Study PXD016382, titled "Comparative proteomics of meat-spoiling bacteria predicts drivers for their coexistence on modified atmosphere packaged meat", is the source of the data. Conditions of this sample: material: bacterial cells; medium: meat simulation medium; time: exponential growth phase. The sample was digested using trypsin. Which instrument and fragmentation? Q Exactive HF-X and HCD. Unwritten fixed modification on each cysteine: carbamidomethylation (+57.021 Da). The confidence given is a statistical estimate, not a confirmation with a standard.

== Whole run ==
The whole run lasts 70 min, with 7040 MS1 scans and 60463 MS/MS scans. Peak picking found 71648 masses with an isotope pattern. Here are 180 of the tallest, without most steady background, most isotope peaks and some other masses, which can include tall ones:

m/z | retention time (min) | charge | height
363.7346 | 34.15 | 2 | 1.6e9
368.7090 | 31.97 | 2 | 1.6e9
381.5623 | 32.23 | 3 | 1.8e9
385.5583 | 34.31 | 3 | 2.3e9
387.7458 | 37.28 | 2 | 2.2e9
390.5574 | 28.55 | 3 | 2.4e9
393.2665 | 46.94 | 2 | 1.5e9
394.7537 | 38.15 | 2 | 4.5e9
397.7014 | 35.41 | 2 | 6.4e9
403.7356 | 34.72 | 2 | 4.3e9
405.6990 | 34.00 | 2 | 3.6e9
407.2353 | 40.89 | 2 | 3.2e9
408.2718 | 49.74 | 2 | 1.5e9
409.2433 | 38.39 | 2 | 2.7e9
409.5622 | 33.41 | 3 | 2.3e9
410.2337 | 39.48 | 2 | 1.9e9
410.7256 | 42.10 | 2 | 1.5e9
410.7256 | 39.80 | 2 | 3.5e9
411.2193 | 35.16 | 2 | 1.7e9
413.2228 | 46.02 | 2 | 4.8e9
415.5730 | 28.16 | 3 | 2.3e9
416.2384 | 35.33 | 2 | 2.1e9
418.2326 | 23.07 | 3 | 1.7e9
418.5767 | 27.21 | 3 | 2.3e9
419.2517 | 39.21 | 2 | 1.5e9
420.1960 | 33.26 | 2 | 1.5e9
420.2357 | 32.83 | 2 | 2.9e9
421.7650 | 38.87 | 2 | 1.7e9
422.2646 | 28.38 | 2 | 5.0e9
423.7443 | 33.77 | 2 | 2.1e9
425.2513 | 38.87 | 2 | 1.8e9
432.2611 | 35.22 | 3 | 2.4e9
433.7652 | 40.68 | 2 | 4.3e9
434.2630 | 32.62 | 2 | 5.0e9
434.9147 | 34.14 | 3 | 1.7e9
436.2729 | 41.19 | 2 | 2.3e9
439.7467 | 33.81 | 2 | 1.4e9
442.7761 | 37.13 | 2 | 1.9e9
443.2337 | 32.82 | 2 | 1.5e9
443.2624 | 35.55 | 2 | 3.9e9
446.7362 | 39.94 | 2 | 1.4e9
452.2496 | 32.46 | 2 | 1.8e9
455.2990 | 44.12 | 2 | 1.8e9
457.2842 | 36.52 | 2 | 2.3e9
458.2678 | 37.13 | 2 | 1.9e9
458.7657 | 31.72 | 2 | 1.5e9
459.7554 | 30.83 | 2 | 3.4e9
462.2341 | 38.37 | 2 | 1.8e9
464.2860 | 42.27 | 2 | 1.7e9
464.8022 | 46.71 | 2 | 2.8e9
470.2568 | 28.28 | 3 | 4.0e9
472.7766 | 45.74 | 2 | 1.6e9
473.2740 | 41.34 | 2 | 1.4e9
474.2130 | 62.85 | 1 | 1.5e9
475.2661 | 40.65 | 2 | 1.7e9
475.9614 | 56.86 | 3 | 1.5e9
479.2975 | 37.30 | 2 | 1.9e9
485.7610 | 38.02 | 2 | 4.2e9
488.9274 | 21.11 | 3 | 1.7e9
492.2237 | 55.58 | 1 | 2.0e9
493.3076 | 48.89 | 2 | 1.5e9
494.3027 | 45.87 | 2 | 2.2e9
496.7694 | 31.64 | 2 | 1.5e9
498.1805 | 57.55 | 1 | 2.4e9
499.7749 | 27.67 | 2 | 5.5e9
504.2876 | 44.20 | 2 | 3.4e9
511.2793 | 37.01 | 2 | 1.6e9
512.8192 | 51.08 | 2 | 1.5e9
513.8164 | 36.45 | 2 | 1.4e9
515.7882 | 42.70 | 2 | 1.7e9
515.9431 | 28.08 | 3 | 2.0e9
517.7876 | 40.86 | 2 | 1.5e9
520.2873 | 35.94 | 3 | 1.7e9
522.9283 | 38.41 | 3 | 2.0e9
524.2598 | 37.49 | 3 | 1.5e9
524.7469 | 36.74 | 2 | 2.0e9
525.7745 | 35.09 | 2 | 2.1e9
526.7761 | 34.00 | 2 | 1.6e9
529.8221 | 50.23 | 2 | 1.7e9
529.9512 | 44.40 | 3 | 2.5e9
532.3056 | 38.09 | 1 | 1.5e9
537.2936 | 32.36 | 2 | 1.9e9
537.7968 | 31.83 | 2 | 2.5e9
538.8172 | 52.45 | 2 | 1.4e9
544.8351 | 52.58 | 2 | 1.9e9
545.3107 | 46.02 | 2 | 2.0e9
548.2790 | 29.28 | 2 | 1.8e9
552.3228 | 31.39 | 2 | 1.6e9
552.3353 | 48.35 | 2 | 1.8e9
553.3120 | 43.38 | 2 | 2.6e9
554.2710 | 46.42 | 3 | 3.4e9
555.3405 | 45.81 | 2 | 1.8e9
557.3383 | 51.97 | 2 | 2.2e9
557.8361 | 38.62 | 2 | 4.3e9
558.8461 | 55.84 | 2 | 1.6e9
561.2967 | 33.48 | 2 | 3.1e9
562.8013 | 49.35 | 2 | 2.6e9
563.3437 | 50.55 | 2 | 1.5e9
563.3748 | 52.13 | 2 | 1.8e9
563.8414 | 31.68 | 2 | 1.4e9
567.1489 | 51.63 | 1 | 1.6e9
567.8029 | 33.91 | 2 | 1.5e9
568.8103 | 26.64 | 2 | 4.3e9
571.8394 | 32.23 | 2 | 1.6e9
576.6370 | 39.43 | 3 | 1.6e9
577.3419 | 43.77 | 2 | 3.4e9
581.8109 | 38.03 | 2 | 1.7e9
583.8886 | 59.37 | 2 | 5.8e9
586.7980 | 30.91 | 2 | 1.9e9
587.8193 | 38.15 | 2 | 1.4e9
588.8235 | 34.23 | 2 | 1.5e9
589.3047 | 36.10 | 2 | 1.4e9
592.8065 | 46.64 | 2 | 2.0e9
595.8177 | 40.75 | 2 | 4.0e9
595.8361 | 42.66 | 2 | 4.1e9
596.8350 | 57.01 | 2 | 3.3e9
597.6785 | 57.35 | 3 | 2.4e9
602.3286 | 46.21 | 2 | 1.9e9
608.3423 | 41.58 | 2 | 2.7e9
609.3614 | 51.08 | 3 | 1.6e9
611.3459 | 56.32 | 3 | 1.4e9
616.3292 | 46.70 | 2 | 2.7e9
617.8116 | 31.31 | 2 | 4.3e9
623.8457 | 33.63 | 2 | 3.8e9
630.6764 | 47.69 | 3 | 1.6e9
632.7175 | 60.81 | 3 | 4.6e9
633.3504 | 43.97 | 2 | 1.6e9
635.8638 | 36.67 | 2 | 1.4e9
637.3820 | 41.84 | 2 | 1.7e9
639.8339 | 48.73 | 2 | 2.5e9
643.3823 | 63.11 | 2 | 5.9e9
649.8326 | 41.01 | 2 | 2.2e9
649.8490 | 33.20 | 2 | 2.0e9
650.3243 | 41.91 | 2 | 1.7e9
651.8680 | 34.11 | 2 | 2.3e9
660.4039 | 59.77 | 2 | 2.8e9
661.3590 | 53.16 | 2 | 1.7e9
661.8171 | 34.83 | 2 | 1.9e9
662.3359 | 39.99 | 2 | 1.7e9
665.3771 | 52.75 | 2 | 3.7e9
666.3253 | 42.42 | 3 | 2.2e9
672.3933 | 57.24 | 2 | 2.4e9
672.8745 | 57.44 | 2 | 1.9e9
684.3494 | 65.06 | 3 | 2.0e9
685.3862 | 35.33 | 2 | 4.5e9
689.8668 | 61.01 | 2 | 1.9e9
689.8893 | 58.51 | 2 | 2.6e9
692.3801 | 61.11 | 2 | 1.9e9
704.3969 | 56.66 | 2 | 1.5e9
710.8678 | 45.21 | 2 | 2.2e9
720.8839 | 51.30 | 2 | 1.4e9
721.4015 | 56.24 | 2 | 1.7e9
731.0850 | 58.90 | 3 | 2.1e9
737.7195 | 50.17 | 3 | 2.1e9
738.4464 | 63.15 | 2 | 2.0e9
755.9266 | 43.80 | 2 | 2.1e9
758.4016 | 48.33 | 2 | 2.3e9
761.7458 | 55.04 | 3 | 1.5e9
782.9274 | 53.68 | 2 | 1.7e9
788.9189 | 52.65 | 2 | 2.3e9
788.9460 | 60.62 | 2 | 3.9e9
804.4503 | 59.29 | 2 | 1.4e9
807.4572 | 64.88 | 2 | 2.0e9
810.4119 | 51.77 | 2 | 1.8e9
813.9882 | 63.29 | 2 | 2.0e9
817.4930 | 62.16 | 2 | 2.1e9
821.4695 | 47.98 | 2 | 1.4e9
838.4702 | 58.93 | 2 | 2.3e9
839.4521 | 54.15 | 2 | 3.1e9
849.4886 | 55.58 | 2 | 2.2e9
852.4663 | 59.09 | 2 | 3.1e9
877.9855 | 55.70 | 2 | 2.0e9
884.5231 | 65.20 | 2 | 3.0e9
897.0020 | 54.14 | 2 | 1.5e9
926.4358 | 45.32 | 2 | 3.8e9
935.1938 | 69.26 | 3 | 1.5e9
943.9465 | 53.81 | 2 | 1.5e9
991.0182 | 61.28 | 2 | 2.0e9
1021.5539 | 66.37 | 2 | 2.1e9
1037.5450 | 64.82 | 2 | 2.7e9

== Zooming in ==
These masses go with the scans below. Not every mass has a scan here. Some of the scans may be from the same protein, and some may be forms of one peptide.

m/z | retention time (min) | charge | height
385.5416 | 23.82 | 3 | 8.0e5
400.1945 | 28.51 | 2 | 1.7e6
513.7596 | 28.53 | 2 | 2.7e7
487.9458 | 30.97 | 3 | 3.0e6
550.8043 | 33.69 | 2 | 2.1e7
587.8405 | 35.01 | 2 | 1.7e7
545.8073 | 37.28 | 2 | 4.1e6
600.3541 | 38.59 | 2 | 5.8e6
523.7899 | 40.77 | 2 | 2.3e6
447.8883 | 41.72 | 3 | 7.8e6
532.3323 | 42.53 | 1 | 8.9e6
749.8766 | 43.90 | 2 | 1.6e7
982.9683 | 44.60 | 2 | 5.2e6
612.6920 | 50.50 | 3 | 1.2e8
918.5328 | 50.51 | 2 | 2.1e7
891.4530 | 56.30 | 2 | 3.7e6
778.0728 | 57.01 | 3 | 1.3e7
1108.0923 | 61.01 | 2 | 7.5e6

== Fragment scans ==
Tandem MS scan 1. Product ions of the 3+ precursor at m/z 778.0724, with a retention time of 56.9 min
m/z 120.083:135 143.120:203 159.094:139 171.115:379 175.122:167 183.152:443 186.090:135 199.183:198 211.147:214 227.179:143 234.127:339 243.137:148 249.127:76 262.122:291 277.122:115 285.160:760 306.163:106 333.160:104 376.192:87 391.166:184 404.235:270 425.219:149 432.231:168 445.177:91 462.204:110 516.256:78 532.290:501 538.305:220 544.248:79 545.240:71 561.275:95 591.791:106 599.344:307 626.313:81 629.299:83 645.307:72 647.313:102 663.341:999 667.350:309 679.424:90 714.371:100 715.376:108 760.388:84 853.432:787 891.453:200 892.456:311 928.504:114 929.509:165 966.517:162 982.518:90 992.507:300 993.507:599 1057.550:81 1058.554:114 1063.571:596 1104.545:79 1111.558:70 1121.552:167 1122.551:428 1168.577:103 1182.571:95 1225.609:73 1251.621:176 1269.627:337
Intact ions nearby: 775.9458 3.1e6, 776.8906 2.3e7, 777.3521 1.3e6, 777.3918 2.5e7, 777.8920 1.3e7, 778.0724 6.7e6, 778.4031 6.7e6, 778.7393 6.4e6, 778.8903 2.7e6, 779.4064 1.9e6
Best match: ILTTHLGMDEGTPIWEISYR [0.99]
Protein: Uncharacterized protein (BTBSAS_210002, A0A1D2KLT0)
Fragment annotation:
immonium W	159.094
y1	175.122
a2	199.183
b2	227.179
y3	425.219
int(WEIS)	516.256
y8^2+	532.290
y4	538.305
b12-18^2+	626.313
y5	667.350
b6	679.424
y6	853.432
y7	966.517
b9	982.518
y8	1063.571
b10	1111.558
b11	1168.577
b12-18	1251.621
b12	1269.627
Probable second peptide in the scan: VANFETLDPLM(ox)MR, charge 2, m/z 776.89; its peaks: b2 171.115, b3 285.160, y2 306.163, b4 432.231, b5 561.275, y5 663.341, y7 891.453, y8 992.507, y9 1121.552

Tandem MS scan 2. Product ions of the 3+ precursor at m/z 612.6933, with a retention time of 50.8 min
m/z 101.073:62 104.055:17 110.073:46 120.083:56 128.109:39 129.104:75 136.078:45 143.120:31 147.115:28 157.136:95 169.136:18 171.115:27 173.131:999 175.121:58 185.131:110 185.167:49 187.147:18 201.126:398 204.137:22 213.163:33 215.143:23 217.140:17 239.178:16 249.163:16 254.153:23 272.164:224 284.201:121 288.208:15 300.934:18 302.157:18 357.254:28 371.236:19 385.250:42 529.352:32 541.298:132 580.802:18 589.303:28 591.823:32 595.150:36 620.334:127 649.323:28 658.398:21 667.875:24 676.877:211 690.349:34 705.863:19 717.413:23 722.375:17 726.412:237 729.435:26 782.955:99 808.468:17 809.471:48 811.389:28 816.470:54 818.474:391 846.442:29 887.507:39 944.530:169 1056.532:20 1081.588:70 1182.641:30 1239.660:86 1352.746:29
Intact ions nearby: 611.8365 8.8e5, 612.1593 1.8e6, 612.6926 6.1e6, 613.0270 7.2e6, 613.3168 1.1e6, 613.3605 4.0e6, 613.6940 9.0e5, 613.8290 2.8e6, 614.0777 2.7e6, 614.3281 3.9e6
Best match: TVAIVIGTHGASAEQLLR [0.99]
Protein: Fructose-specific PTS enzymes: IIA component (levD, A0A2X0QKG5)
Fragment annotation:
immonium Q	101.073
immonium H	110.073
int(VA-28)	143.120
int(AI-28)	157.136
int(VA)	171.115
a2	173.131
y1	175.121
int(AI)	185.131
int(IV-28)	185.167
b2	201.126
int(IV)	213.163
b3-18	254.153
b3	272.164
int(VAI)	284.201
y2	288.208
a4	357.254
int(VIGT)	371.236
b4	385.250
y4	529.352
y10^2+	541.298
y11^2+	591.823
y12^2+	620.334
y5	658.398
y13-18^2+	667.875
y13^2+	676.877
y14-18^2+	717.413
y14^2+	726.412
y6	729.435
y15^2+	782.955
y16-18^2+	809.471
y7	816.470
y16^2+	818.474
y8	887.507
y9	944.530
y10	1081.588
y11	1182.641
y12	1239.660
y13	1352.746

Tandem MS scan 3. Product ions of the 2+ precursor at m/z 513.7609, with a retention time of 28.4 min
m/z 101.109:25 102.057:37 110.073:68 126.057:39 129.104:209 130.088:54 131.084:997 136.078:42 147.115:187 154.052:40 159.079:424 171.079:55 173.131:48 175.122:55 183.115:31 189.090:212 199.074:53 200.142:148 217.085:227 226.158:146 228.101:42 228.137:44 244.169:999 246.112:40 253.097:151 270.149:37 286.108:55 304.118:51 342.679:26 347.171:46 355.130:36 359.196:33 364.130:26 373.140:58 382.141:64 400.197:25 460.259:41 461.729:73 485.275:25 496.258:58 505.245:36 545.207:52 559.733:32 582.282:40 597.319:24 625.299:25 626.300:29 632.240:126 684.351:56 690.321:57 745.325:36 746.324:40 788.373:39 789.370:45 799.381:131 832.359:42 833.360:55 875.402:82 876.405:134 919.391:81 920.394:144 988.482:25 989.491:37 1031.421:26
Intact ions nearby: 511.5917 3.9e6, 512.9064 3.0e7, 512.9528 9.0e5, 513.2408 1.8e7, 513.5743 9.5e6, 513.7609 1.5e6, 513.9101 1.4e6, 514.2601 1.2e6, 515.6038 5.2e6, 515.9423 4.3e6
Best match: NLDSHLGDR [0.90]
Protein: ABC transporter permease (BTBSAS_60025, A0A1D2KTF5)
Fragment annotation:
immonium H	110.073
y1	175.122
a2	200.142
b2	228.137
y6^2+	342.679
y3	347.171
y7^2+	400.197
y4	460.259
precursor-17^2+	505.245
y5	597.319
y6	684.351
y7	799.381
Probable second peptide in the scan: SASESSLSYEHDPK, charge 3, m/z 512.91; its peaks: y1 147.115, b2 159.079, y2 244.169, b3 246.112, y3 359.196, y4 496.258, y5 625.299, y6 788.373, y7 875.402, y8 988.482

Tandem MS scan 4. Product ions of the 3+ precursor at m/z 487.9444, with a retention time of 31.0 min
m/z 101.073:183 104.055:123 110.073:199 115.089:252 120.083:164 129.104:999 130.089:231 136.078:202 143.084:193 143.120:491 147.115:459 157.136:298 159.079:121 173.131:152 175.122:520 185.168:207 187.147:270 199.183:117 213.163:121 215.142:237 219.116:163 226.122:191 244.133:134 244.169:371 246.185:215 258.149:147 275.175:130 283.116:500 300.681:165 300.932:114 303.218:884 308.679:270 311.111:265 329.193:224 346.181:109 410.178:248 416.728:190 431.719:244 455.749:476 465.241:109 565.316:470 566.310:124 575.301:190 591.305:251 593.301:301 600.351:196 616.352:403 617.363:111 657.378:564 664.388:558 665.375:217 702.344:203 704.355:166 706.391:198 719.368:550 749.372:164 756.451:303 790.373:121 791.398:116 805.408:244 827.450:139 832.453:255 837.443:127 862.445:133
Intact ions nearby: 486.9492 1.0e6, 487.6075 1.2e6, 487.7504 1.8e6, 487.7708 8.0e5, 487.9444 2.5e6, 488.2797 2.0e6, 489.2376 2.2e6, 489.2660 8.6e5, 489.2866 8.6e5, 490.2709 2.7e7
Best match: DKYSVIVGPNNKK [0.90]
Protein: Uncharacterized protein (BTBSAS_210002, A0A1D2KLT0)
Fragment annotation:
y1-18	129.104
y1-17	130.089
immonium Y	136.078
y1	147.115
b2-18	226.122
b2	244.133
y5^2+	300.681
y6^2+	329.193
b5	593.301
y5	600.351
y6	657.378
b6	706.391
y7	756.451
Probable second peptide in the scan: M(ox)YVFDKR, charge 2, m/z 487.75; its peaks: y1 175.122, y2 303.218, b2 311.111, b3 410.178, y4 565.316, y5 664.388, y6 827.450

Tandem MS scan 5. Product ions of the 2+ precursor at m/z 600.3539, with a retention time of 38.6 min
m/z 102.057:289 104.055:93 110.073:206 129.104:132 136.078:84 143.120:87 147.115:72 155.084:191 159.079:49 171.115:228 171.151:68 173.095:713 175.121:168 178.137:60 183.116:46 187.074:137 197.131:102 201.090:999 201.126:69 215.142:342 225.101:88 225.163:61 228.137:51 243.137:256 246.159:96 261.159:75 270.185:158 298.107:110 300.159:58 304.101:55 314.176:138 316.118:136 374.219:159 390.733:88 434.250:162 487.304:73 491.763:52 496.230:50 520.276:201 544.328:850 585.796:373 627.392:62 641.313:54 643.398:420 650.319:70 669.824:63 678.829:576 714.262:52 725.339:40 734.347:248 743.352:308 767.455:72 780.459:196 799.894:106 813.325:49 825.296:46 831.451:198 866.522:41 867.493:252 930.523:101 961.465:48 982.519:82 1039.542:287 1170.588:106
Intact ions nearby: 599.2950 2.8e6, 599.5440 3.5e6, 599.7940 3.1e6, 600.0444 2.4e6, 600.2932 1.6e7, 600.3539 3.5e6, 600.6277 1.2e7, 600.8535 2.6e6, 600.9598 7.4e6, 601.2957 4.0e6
Best match: VAVVGM(ox)GPIVNK [0.90]
Protein: Phosphate-binding protein (pstS, A0A1D2LUP7)
Fragment annotation:
immonium M	104.055
y1-18	129.104
a2	143.120
y1	147.115
b2	171.115
y2	261.159
b3	270.185
y6	627.392
y8-64	767.455
y8	831.451
y9-64	866.522
y9	930.523
Probable second peptide in the scan: AEIEGEMGDSHVGLQAR, charge 3, m/z 600.29; its peaks: y1 175.121, b2 201.090, y2 246.159, b3 314.176, y3 374.219, y4 487.304, y5 544.328, y6 643.398, y7 780.459, y8 867.493, y9 982.519, y10 1039.542, y11 1170.588

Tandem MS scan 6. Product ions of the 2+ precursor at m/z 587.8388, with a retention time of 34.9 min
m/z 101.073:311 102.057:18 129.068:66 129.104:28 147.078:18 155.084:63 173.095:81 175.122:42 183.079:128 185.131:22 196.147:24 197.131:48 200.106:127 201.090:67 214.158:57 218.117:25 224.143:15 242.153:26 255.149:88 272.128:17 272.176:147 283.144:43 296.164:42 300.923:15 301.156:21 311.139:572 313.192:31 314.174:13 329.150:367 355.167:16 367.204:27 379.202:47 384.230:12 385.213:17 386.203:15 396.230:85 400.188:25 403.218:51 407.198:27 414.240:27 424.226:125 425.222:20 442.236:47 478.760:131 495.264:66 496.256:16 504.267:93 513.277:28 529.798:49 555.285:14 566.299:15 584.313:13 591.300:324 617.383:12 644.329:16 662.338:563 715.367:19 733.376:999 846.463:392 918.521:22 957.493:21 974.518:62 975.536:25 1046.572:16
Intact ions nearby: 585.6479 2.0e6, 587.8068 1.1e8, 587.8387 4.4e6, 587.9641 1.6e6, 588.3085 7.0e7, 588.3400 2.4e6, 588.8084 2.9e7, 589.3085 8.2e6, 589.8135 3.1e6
Best match: KQETAVFVPR [0.90]
Protein: Uncharacterized protein (BTBSAS_210002, A0A1D2KLT0)
Fragment annotation:
immonium Q	101.073
immonium E	102.057
y1	175.122
y2-17	255.149
y2	272.176
b3	386.203
y5	617.383
y8	918.521
y9	1046.572
Probable second peptide in the scan: EAQIAASTMPR, charge 2, m/z 587.81; its peaks: b2 201.090, b3 329.150, y3 403.218, b4 442.236, y4 504.267, b5 513.277, b6 584.313, y5 591.300, y6 662.338, y7 733.376, y8 846.463, y9 974.518

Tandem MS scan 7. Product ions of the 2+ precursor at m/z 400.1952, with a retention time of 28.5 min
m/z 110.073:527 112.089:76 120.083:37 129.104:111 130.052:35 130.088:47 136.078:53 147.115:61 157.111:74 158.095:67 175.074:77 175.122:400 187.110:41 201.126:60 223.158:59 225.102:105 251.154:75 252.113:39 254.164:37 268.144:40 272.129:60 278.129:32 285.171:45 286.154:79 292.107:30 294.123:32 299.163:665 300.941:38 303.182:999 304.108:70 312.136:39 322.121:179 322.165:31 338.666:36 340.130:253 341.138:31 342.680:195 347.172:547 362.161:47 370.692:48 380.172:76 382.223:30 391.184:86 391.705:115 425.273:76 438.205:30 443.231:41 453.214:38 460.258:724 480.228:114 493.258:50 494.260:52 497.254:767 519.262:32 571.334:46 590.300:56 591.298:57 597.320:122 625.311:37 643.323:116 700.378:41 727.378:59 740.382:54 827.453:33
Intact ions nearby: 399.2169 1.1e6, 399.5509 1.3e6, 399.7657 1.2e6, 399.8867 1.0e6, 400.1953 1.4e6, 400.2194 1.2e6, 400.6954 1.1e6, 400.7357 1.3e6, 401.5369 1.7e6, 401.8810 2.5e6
Relative to scan 3, the neutral mass is about 227.13 Da lighter. The two peak together, so the shorter may have broken off the longer in the ion source. The peaks in common include scan 3's y1, y3, y4, y5 and y6^2+.
Best match: DSHLGDR [0.99]
Protein: ABC transporter permease (BTBSAS_60025, A0A1D2KTF5)
Fragment annotation:
immonium H	110.073
immonium R-17	112.089
y1-18	157.111
y1-17	158.095
a2	175.074
y1	175.122
int(HL-28)	223.158
int(SH)	225.102
int(HL)	251.154
y5^2+	299.163
a3	312.136
b3-18	322.121
b3	340.130
y6^2+	342.680
y3	347.172
y4-17	443.231
b4	453.214
y4	460.258
y5	597.320

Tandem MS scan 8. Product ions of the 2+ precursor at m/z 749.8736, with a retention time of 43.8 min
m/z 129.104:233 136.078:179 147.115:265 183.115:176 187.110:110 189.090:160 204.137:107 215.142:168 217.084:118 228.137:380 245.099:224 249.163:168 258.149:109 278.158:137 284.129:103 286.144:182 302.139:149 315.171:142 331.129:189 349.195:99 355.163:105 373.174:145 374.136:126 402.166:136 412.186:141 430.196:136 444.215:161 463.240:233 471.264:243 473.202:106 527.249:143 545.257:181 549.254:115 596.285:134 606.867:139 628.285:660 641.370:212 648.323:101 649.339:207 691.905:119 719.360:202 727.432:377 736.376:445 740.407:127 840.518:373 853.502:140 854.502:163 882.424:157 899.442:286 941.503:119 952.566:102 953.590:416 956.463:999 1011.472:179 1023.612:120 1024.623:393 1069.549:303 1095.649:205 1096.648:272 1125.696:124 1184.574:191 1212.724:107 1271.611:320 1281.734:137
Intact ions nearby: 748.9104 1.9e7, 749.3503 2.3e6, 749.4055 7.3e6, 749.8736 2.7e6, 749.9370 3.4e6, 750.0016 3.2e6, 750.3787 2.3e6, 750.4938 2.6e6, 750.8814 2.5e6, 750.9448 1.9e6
Best match: GAVSDLGYSSVNAMK [0.99]
Protein: Phosphate-binding protein (pstS, A0A1D2LUP7)
Fragment annotation:
y1-18	129.104
immonium Y	136.078
y1	147.115
b3	228.137
int(AVS)	258.149
y2	278.158
int(VSD-18)	284.129
int(VSD)	302.139
b4	315.171
y3	349.195
b5-18	412.186
b5	430.196
y4	463.240
y6	649.339
y7	736.376
y8	899.442
y9	956.463
y10	1069.549
y11	1184.574
y12	1271.611
Probable second peptide in the scan: DGLSTAIIGRPNVGK, charge 2, m/z 749.44; its peaks: y2 204.137, b3 286.144, b4 373.174, y7 727.432, y8 840.518, y11 1125.696, y12 1212.724

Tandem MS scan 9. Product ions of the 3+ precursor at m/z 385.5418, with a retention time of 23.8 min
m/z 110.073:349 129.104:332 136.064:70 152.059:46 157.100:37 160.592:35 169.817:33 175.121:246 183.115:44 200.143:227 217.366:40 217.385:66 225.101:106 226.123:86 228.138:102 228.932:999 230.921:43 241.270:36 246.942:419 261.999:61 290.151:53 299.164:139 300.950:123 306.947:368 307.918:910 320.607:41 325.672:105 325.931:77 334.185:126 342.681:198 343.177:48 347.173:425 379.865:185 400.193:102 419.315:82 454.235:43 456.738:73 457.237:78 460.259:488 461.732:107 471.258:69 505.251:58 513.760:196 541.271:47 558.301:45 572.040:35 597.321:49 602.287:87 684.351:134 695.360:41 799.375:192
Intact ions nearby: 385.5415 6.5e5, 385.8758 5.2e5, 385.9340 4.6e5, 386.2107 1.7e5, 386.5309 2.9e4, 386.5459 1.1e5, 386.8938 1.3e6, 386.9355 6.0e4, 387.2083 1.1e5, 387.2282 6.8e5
Compared with scan 3, the neutral mass is about 128.10 Da heavier. Shared peaks include that scan's y1, y3, y4, y5, y6, y6^2+, y7 and y7^2+.
Best match: KNLDSHLGDR [0.99]
Protein: ABC transporter permease (BTBSAS_60025, A0A1D2KTF5)
Fragment annotation:
immonium H	110.073
y1	175.121
b2-17	226.123
y2	290.151
y5^2+	299.164
y6^2+	342.681
y3	347.173
precursor-17^3+	379.865
y7^2+	400.193
b4-17	454.235
y8^2+	456.738
y8^2+ isotope	457.237
y4	460.259
b4	471.258
y9-17^2+	505.251
y9^2+	513.760
b5-17	541.271
b5	558.301
y5	597.321
y6	684.351
b6	695.360
y7	799.375

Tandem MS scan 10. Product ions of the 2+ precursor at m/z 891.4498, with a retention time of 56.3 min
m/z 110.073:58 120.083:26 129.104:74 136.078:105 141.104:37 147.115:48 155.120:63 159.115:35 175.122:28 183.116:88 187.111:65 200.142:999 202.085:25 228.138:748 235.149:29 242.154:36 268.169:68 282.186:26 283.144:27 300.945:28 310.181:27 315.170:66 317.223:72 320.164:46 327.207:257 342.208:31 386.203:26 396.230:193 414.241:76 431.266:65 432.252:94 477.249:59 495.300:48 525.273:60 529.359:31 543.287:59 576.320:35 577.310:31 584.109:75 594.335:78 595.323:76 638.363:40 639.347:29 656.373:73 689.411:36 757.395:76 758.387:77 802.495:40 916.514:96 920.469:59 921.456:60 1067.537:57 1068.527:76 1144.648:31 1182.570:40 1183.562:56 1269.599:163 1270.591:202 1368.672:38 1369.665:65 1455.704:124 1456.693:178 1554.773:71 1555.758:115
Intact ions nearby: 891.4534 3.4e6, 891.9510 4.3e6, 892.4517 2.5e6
Best match: NIVSVSDFYYYNGIK [0.90]
Protein: Uncharacterized protein (BTBSAS_210002, A0A1D2KLT0)
Fragment annotation:
immonium F	120.083
y1-18	129.104
immonium Y	136.078
y1	147.115
int(VS-28)	159.115
int(VS)	187.111
a2	200.142
b2	228.138
b3-17	310.181
y3	317.223
b3	327.207
b4-18	396.230
b4	414.241
y4	431.266
b5-18	495.300
y5-17	577.310
y5	594.335
y6	757.395
y7	920.469
y8	1067.537
y9	1182.570
y10	1269.599
y11	1368.672
y12	1455.704
y13	1554.773

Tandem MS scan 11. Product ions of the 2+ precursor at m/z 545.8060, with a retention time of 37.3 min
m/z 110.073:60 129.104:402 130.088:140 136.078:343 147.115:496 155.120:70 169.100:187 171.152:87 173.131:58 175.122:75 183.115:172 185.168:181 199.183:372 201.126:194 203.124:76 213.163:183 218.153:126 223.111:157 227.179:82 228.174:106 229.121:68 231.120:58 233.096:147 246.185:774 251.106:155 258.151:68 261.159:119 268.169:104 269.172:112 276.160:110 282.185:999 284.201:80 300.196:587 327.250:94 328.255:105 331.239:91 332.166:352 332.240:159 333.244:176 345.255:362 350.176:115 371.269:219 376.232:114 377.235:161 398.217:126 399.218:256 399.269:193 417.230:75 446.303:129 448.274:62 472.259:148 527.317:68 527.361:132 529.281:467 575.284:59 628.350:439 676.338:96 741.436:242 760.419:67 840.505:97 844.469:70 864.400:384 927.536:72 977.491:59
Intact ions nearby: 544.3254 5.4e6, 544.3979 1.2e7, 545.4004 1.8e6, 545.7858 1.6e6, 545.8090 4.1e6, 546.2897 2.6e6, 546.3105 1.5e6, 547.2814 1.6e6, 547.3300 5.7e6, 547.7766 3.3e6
Best match: YSVIVGPNNK [0.99]
Protein: Uncharacterized protein (BTBSAS_210002, A0A1D2KLT0)
Fragment annotation:
y1-18	129.104
y1-17	130.088
immonium Y	136.078
y1	147.115
a2	223.111
b2-18	233.096
b2	251.106
y2	261.159
int(SVI-18)	282.185
int(SVI)	300.196
b3-18	332.166
b3	350.176
int(SVIV)	399.269
y4	472.259
y5	529.281
y6	628.350
y7	741.436
y8	840.505
y9	927.536

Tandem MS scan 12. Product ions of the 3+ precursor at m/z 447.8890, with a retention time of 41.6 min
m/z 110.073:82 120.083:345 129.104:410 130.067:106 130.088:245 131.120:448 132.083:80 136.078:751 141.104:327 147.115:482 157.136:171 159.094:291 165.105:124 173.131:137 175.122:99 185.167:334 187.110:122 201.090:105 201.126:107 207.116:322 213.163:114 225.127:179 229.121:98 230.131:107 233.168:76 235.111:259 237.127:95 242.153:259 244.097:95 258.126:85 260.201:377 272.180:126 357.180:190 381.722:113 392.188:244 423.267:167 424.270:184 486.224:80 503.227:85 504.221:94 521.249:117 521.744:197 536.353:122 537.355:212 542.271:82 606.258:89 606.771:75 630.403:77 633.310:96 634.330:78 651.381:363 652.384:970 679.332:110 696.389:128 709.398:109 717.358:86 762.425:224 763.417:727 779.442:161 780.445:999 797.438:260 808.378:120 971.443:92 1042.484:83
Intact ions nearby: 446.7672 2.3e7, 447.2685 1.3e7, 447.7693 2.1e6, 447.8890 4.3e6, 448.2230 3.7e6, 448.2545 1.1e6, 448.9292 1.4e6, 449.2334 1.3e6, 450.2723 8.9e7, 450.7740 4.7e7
Best match: IWAYEHMYTK [0.99]
Protein: Phosphate-binding protein (pstS, A0A1D2LUP7)
Fragment annotation:
immonium H	110.073
y1-18	129.104
y1-17	130.088
immonium Y	136.078
y1	147.115
immonium W	159.094
a2	272.180
y7^2+	486.224
y8^2+	521.744
y4	542.271
y5	679.332
y6	808.378
y7	971.443
y8	1042.484
Probable second peptide in the scan: IQDLYLK, charge 2, m/z 446.77; its peaks: b2 242.153, y2 260.201, b3 357.180, y3 423.267, y4 536.353, y5 651.381, y6 779.442

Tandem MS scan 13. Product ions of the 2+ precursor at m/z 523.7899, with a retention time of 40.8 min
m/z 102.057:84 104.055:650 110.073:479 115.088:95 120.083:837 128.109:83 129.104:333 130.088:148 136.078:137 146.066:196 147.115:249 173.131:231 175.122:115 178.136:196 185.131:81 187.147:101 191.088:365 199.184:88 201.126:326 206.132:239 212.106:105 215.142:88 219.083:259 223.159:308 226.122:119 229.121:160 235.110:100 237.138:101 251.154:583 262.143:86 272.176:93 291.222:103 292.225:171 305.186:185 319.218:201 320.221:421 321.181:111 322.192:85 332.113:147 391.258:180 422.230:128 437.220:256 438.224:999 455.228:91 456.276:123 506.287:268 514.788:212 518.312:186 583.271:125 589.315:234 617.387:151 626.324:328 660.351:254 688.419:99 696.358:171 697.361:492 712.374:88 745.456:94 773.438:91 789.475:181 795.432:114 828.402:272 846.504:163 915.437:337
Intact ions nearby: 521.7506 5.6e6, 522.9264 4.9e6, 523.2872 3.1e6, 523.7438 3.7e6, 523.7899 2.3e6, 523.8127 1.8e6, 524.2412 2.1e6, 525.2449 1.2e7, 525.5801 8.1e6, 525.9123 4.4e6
Against scan 6, the neutral mass is about 128.10 Da lighter. The peaks in common include scan 6's y1, y2 and y5.
Best match: QETAVFVPR [0.90]
Protein: Uncharacterized protein (BTBSAS_210002, A0A1D2KLT0)
Fragment annotation:
immonium E	102.057
immonium F	120.083
y1	175.122
y2	272.176
precursor-18^2+	514.788
y4	518.312
y5	617.387
y6	688.419
y7	789.475
Probable second peptide in the scan: MSMAGFTSSK, charge 2, m/z 523.74; its peaks: y1 147.115, b2 219.083, y3 321.181, y4 422.230, y6 626.324, y7 697.361, y8 828.402, y9 915.437

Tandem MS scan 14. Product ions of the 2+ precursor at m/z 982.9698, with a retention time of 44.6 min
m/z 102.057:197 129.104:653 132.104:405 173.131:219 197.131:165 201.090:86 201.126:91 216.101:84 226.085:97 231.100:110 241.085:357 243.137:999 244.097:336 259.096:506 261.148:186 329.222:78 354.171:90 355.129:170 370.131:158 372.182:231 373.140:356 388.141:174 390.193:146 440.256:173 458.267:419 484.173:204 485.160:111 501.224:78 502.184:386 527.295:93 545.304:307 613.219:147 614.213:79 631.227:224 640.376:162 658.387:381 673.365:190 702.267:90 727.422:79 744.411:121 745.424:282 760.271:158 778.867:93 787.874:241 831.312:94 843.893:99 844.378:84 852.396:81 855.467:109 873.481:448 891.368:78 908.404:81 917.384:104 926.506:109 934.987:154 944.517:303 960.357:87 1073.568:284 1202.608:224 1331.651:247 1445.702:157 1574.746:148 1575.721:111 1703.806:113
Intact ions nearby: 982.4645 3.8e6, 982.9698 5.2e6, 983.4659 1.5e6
Best match: SLKESLSGAAEEENEEEL with an M+1 precursor [0.99]
Protein: Fructose-specific PTS enzymes: IIA component (levD, A0A2X0QKG5)
Fragment annotation:
immonium E	102.057
y1	132.104
a2	173.131
int(AE)	201.090
b2	201.126
int(SGA)	216.101
int(EN-18)	226.085
int(EE-28)	231.100
int(EE-18)	241.085
y2-18	243.137
int(EN)	244.097
int(EE)	259.096
y2	261.148
b3	329.222
int(EEN-18)	355.129
int(EEE-18)	370.131
y3-18	372.182
int(EEN)	373.140
int(EEE)	388.141
y3	390.193
b4-18	440.256
b4	458.267
y4-18	501.224
int(EEEN)	502.184
b5-18	527.295
b5	545.304
b6-18	640.376
b6	658.387
b7	745.424
b15-18^2+	778.867
b15^2+	787.874
b16^2+	852.396
b9-18	855.467
b9	873.481
y7	891.368
b17-17^2+	908.404
b10-18	926.506
b10	944.517
b11	1073.568
b12	1202.608
b13	1331.651
b14	1445.702
b15	1574.746

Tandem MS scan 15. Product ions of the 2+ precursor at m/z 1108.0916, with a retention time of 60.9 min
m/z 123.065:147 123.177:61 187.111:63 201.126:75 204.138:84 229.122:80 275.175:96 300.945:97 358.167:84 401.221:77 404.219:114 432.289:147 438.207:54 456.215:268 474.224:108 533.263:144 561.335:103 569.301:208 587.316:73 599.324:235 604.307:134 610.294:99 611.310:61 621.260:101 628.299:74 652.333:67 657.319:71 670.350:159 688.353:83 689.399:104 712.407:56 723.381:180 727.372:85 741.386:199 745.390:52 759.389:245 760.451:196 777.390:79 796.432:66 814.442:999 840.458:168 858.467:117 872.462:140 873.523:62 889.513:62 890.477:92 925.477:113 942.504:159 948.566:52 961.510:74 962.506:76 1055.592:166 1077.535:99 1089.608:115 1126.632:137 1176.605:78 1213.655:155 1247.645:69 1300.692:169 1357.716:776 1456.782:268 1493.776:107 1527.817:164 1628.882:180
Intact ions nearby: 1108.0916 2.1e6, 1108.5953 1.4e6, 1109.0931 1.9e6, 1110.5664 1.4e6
Best match: DLSGTITAVGSSALQPLAEEAGK [0.99]
Protein: Phosphate-binding protein (pstS, A0A1D2LUP7)
Fragment annotation:
y2-17	187.111
a2	201.126
y2	204.138
b2	229.122
y3	275.175
y4	404.219
b5-18	456.215
b5	474.224
y5	533.263
b6-18	569.301
b6	587.316
y6	604.307
int(PLAEEA)	611.310
b7-18	670.350
b7	688.353
b8-18	741.386
b8	759.389
y8-18	796.432
y8	814.442
b9-18	840.458
b9	858.467
y9-17	925.477
y9	942.504
y10	1055.592
y11	1126.632
y12	1213.655
y13	1300.692
y14	1357.716
y15	1456.782
y16	1527.817
y17	1628.882

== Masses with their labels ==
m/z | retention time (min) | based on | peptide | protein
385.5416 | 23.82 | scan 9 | KNLDSHLGDR | ABC transporter permease (A0A1D2KTF5)
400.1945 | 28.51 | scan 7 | DSHLGDR | ABC transporter permease (A0A1D2KTF5)
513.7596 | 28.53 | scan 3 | NLDSHLGDR | ABC transporter permease (A0A1D2KTF5)
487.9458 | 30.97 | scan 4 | DKYSVIVGPNNKK | Uncharacterized protein (A0A1D2KLT0)
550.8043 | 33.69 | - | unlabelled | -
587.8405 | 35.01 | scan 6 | KQETAVFVPR | Uncharacterized protein (A0A1D2KLT0)
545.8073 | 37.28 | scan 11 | YSVIVGPNNK | Uncharacterized protein (A0A1D2KLT0)
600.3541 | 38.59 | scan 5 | VAVVGM(ox)GPIVNK | pstS
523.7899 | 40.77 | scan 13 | QETAVFVPR | Uncharacterized protein (A0A1D2KLT0)
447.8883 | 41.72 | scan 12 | IWAYEHMYTK | pstS
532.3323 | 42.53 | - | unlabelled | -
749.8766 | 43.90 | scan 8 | GAVSDLGYSSVNAMK | pstS
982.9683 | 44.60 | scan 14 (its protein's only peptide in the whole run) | SLKESLSGAAEEENEEEL with an M+1 precursor | levD (rests on one peptide)
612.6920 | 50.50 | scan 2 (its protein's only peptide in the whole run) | TVAIVIGTHGASAEQLLR | levD (rests on one peptide)
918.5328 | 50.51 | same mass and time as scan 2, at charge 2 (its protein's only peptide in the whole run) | TVAIVIGTHGASAEQLLR | levD (rests on one peptide)
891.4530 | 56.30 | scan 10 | NIVSVSDFYYYNGIK | Uncharacterized protein (A0A1D2KLT0)
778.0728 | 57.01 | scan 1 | ILTTHLGMDEGTPIWEISYR | Uncharacterized protein (A0A1D2KLT0)
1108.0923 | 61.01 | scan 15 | DLSGTITAVGSSALQPLAEEAGK | pstS

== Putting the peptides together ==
- Scans 1, 4, 6, 10, 11 and 13: 6 peptides of Uncharacterized protein (BTBSAS_210002, A0A1D2KLT0). These scans cover residues 66-102 and 139-158 of its 183 residues.
- Scans 2 and 14: 2 peptides of Fructose-specific PTS enzymes: IIA component (levD, A0A2X0QKG5). These scans cover residues 2-19 and 127-144 of its 144 residues.
- Scans 3, 7 and 9: 3 peptides of ABC transporter permease (BTBSAS_60025, A0A1D2KTF5). These scans cover residues 10-19 of its 84 residues.
- Scans 5, 8, 12 and 15: 4 peptides of Phosphate-binding protein (pstS, A0A1D2LUP7). These scans cover residues 36-58, 113-124, 239-248 and 270-284 of its 296 residues.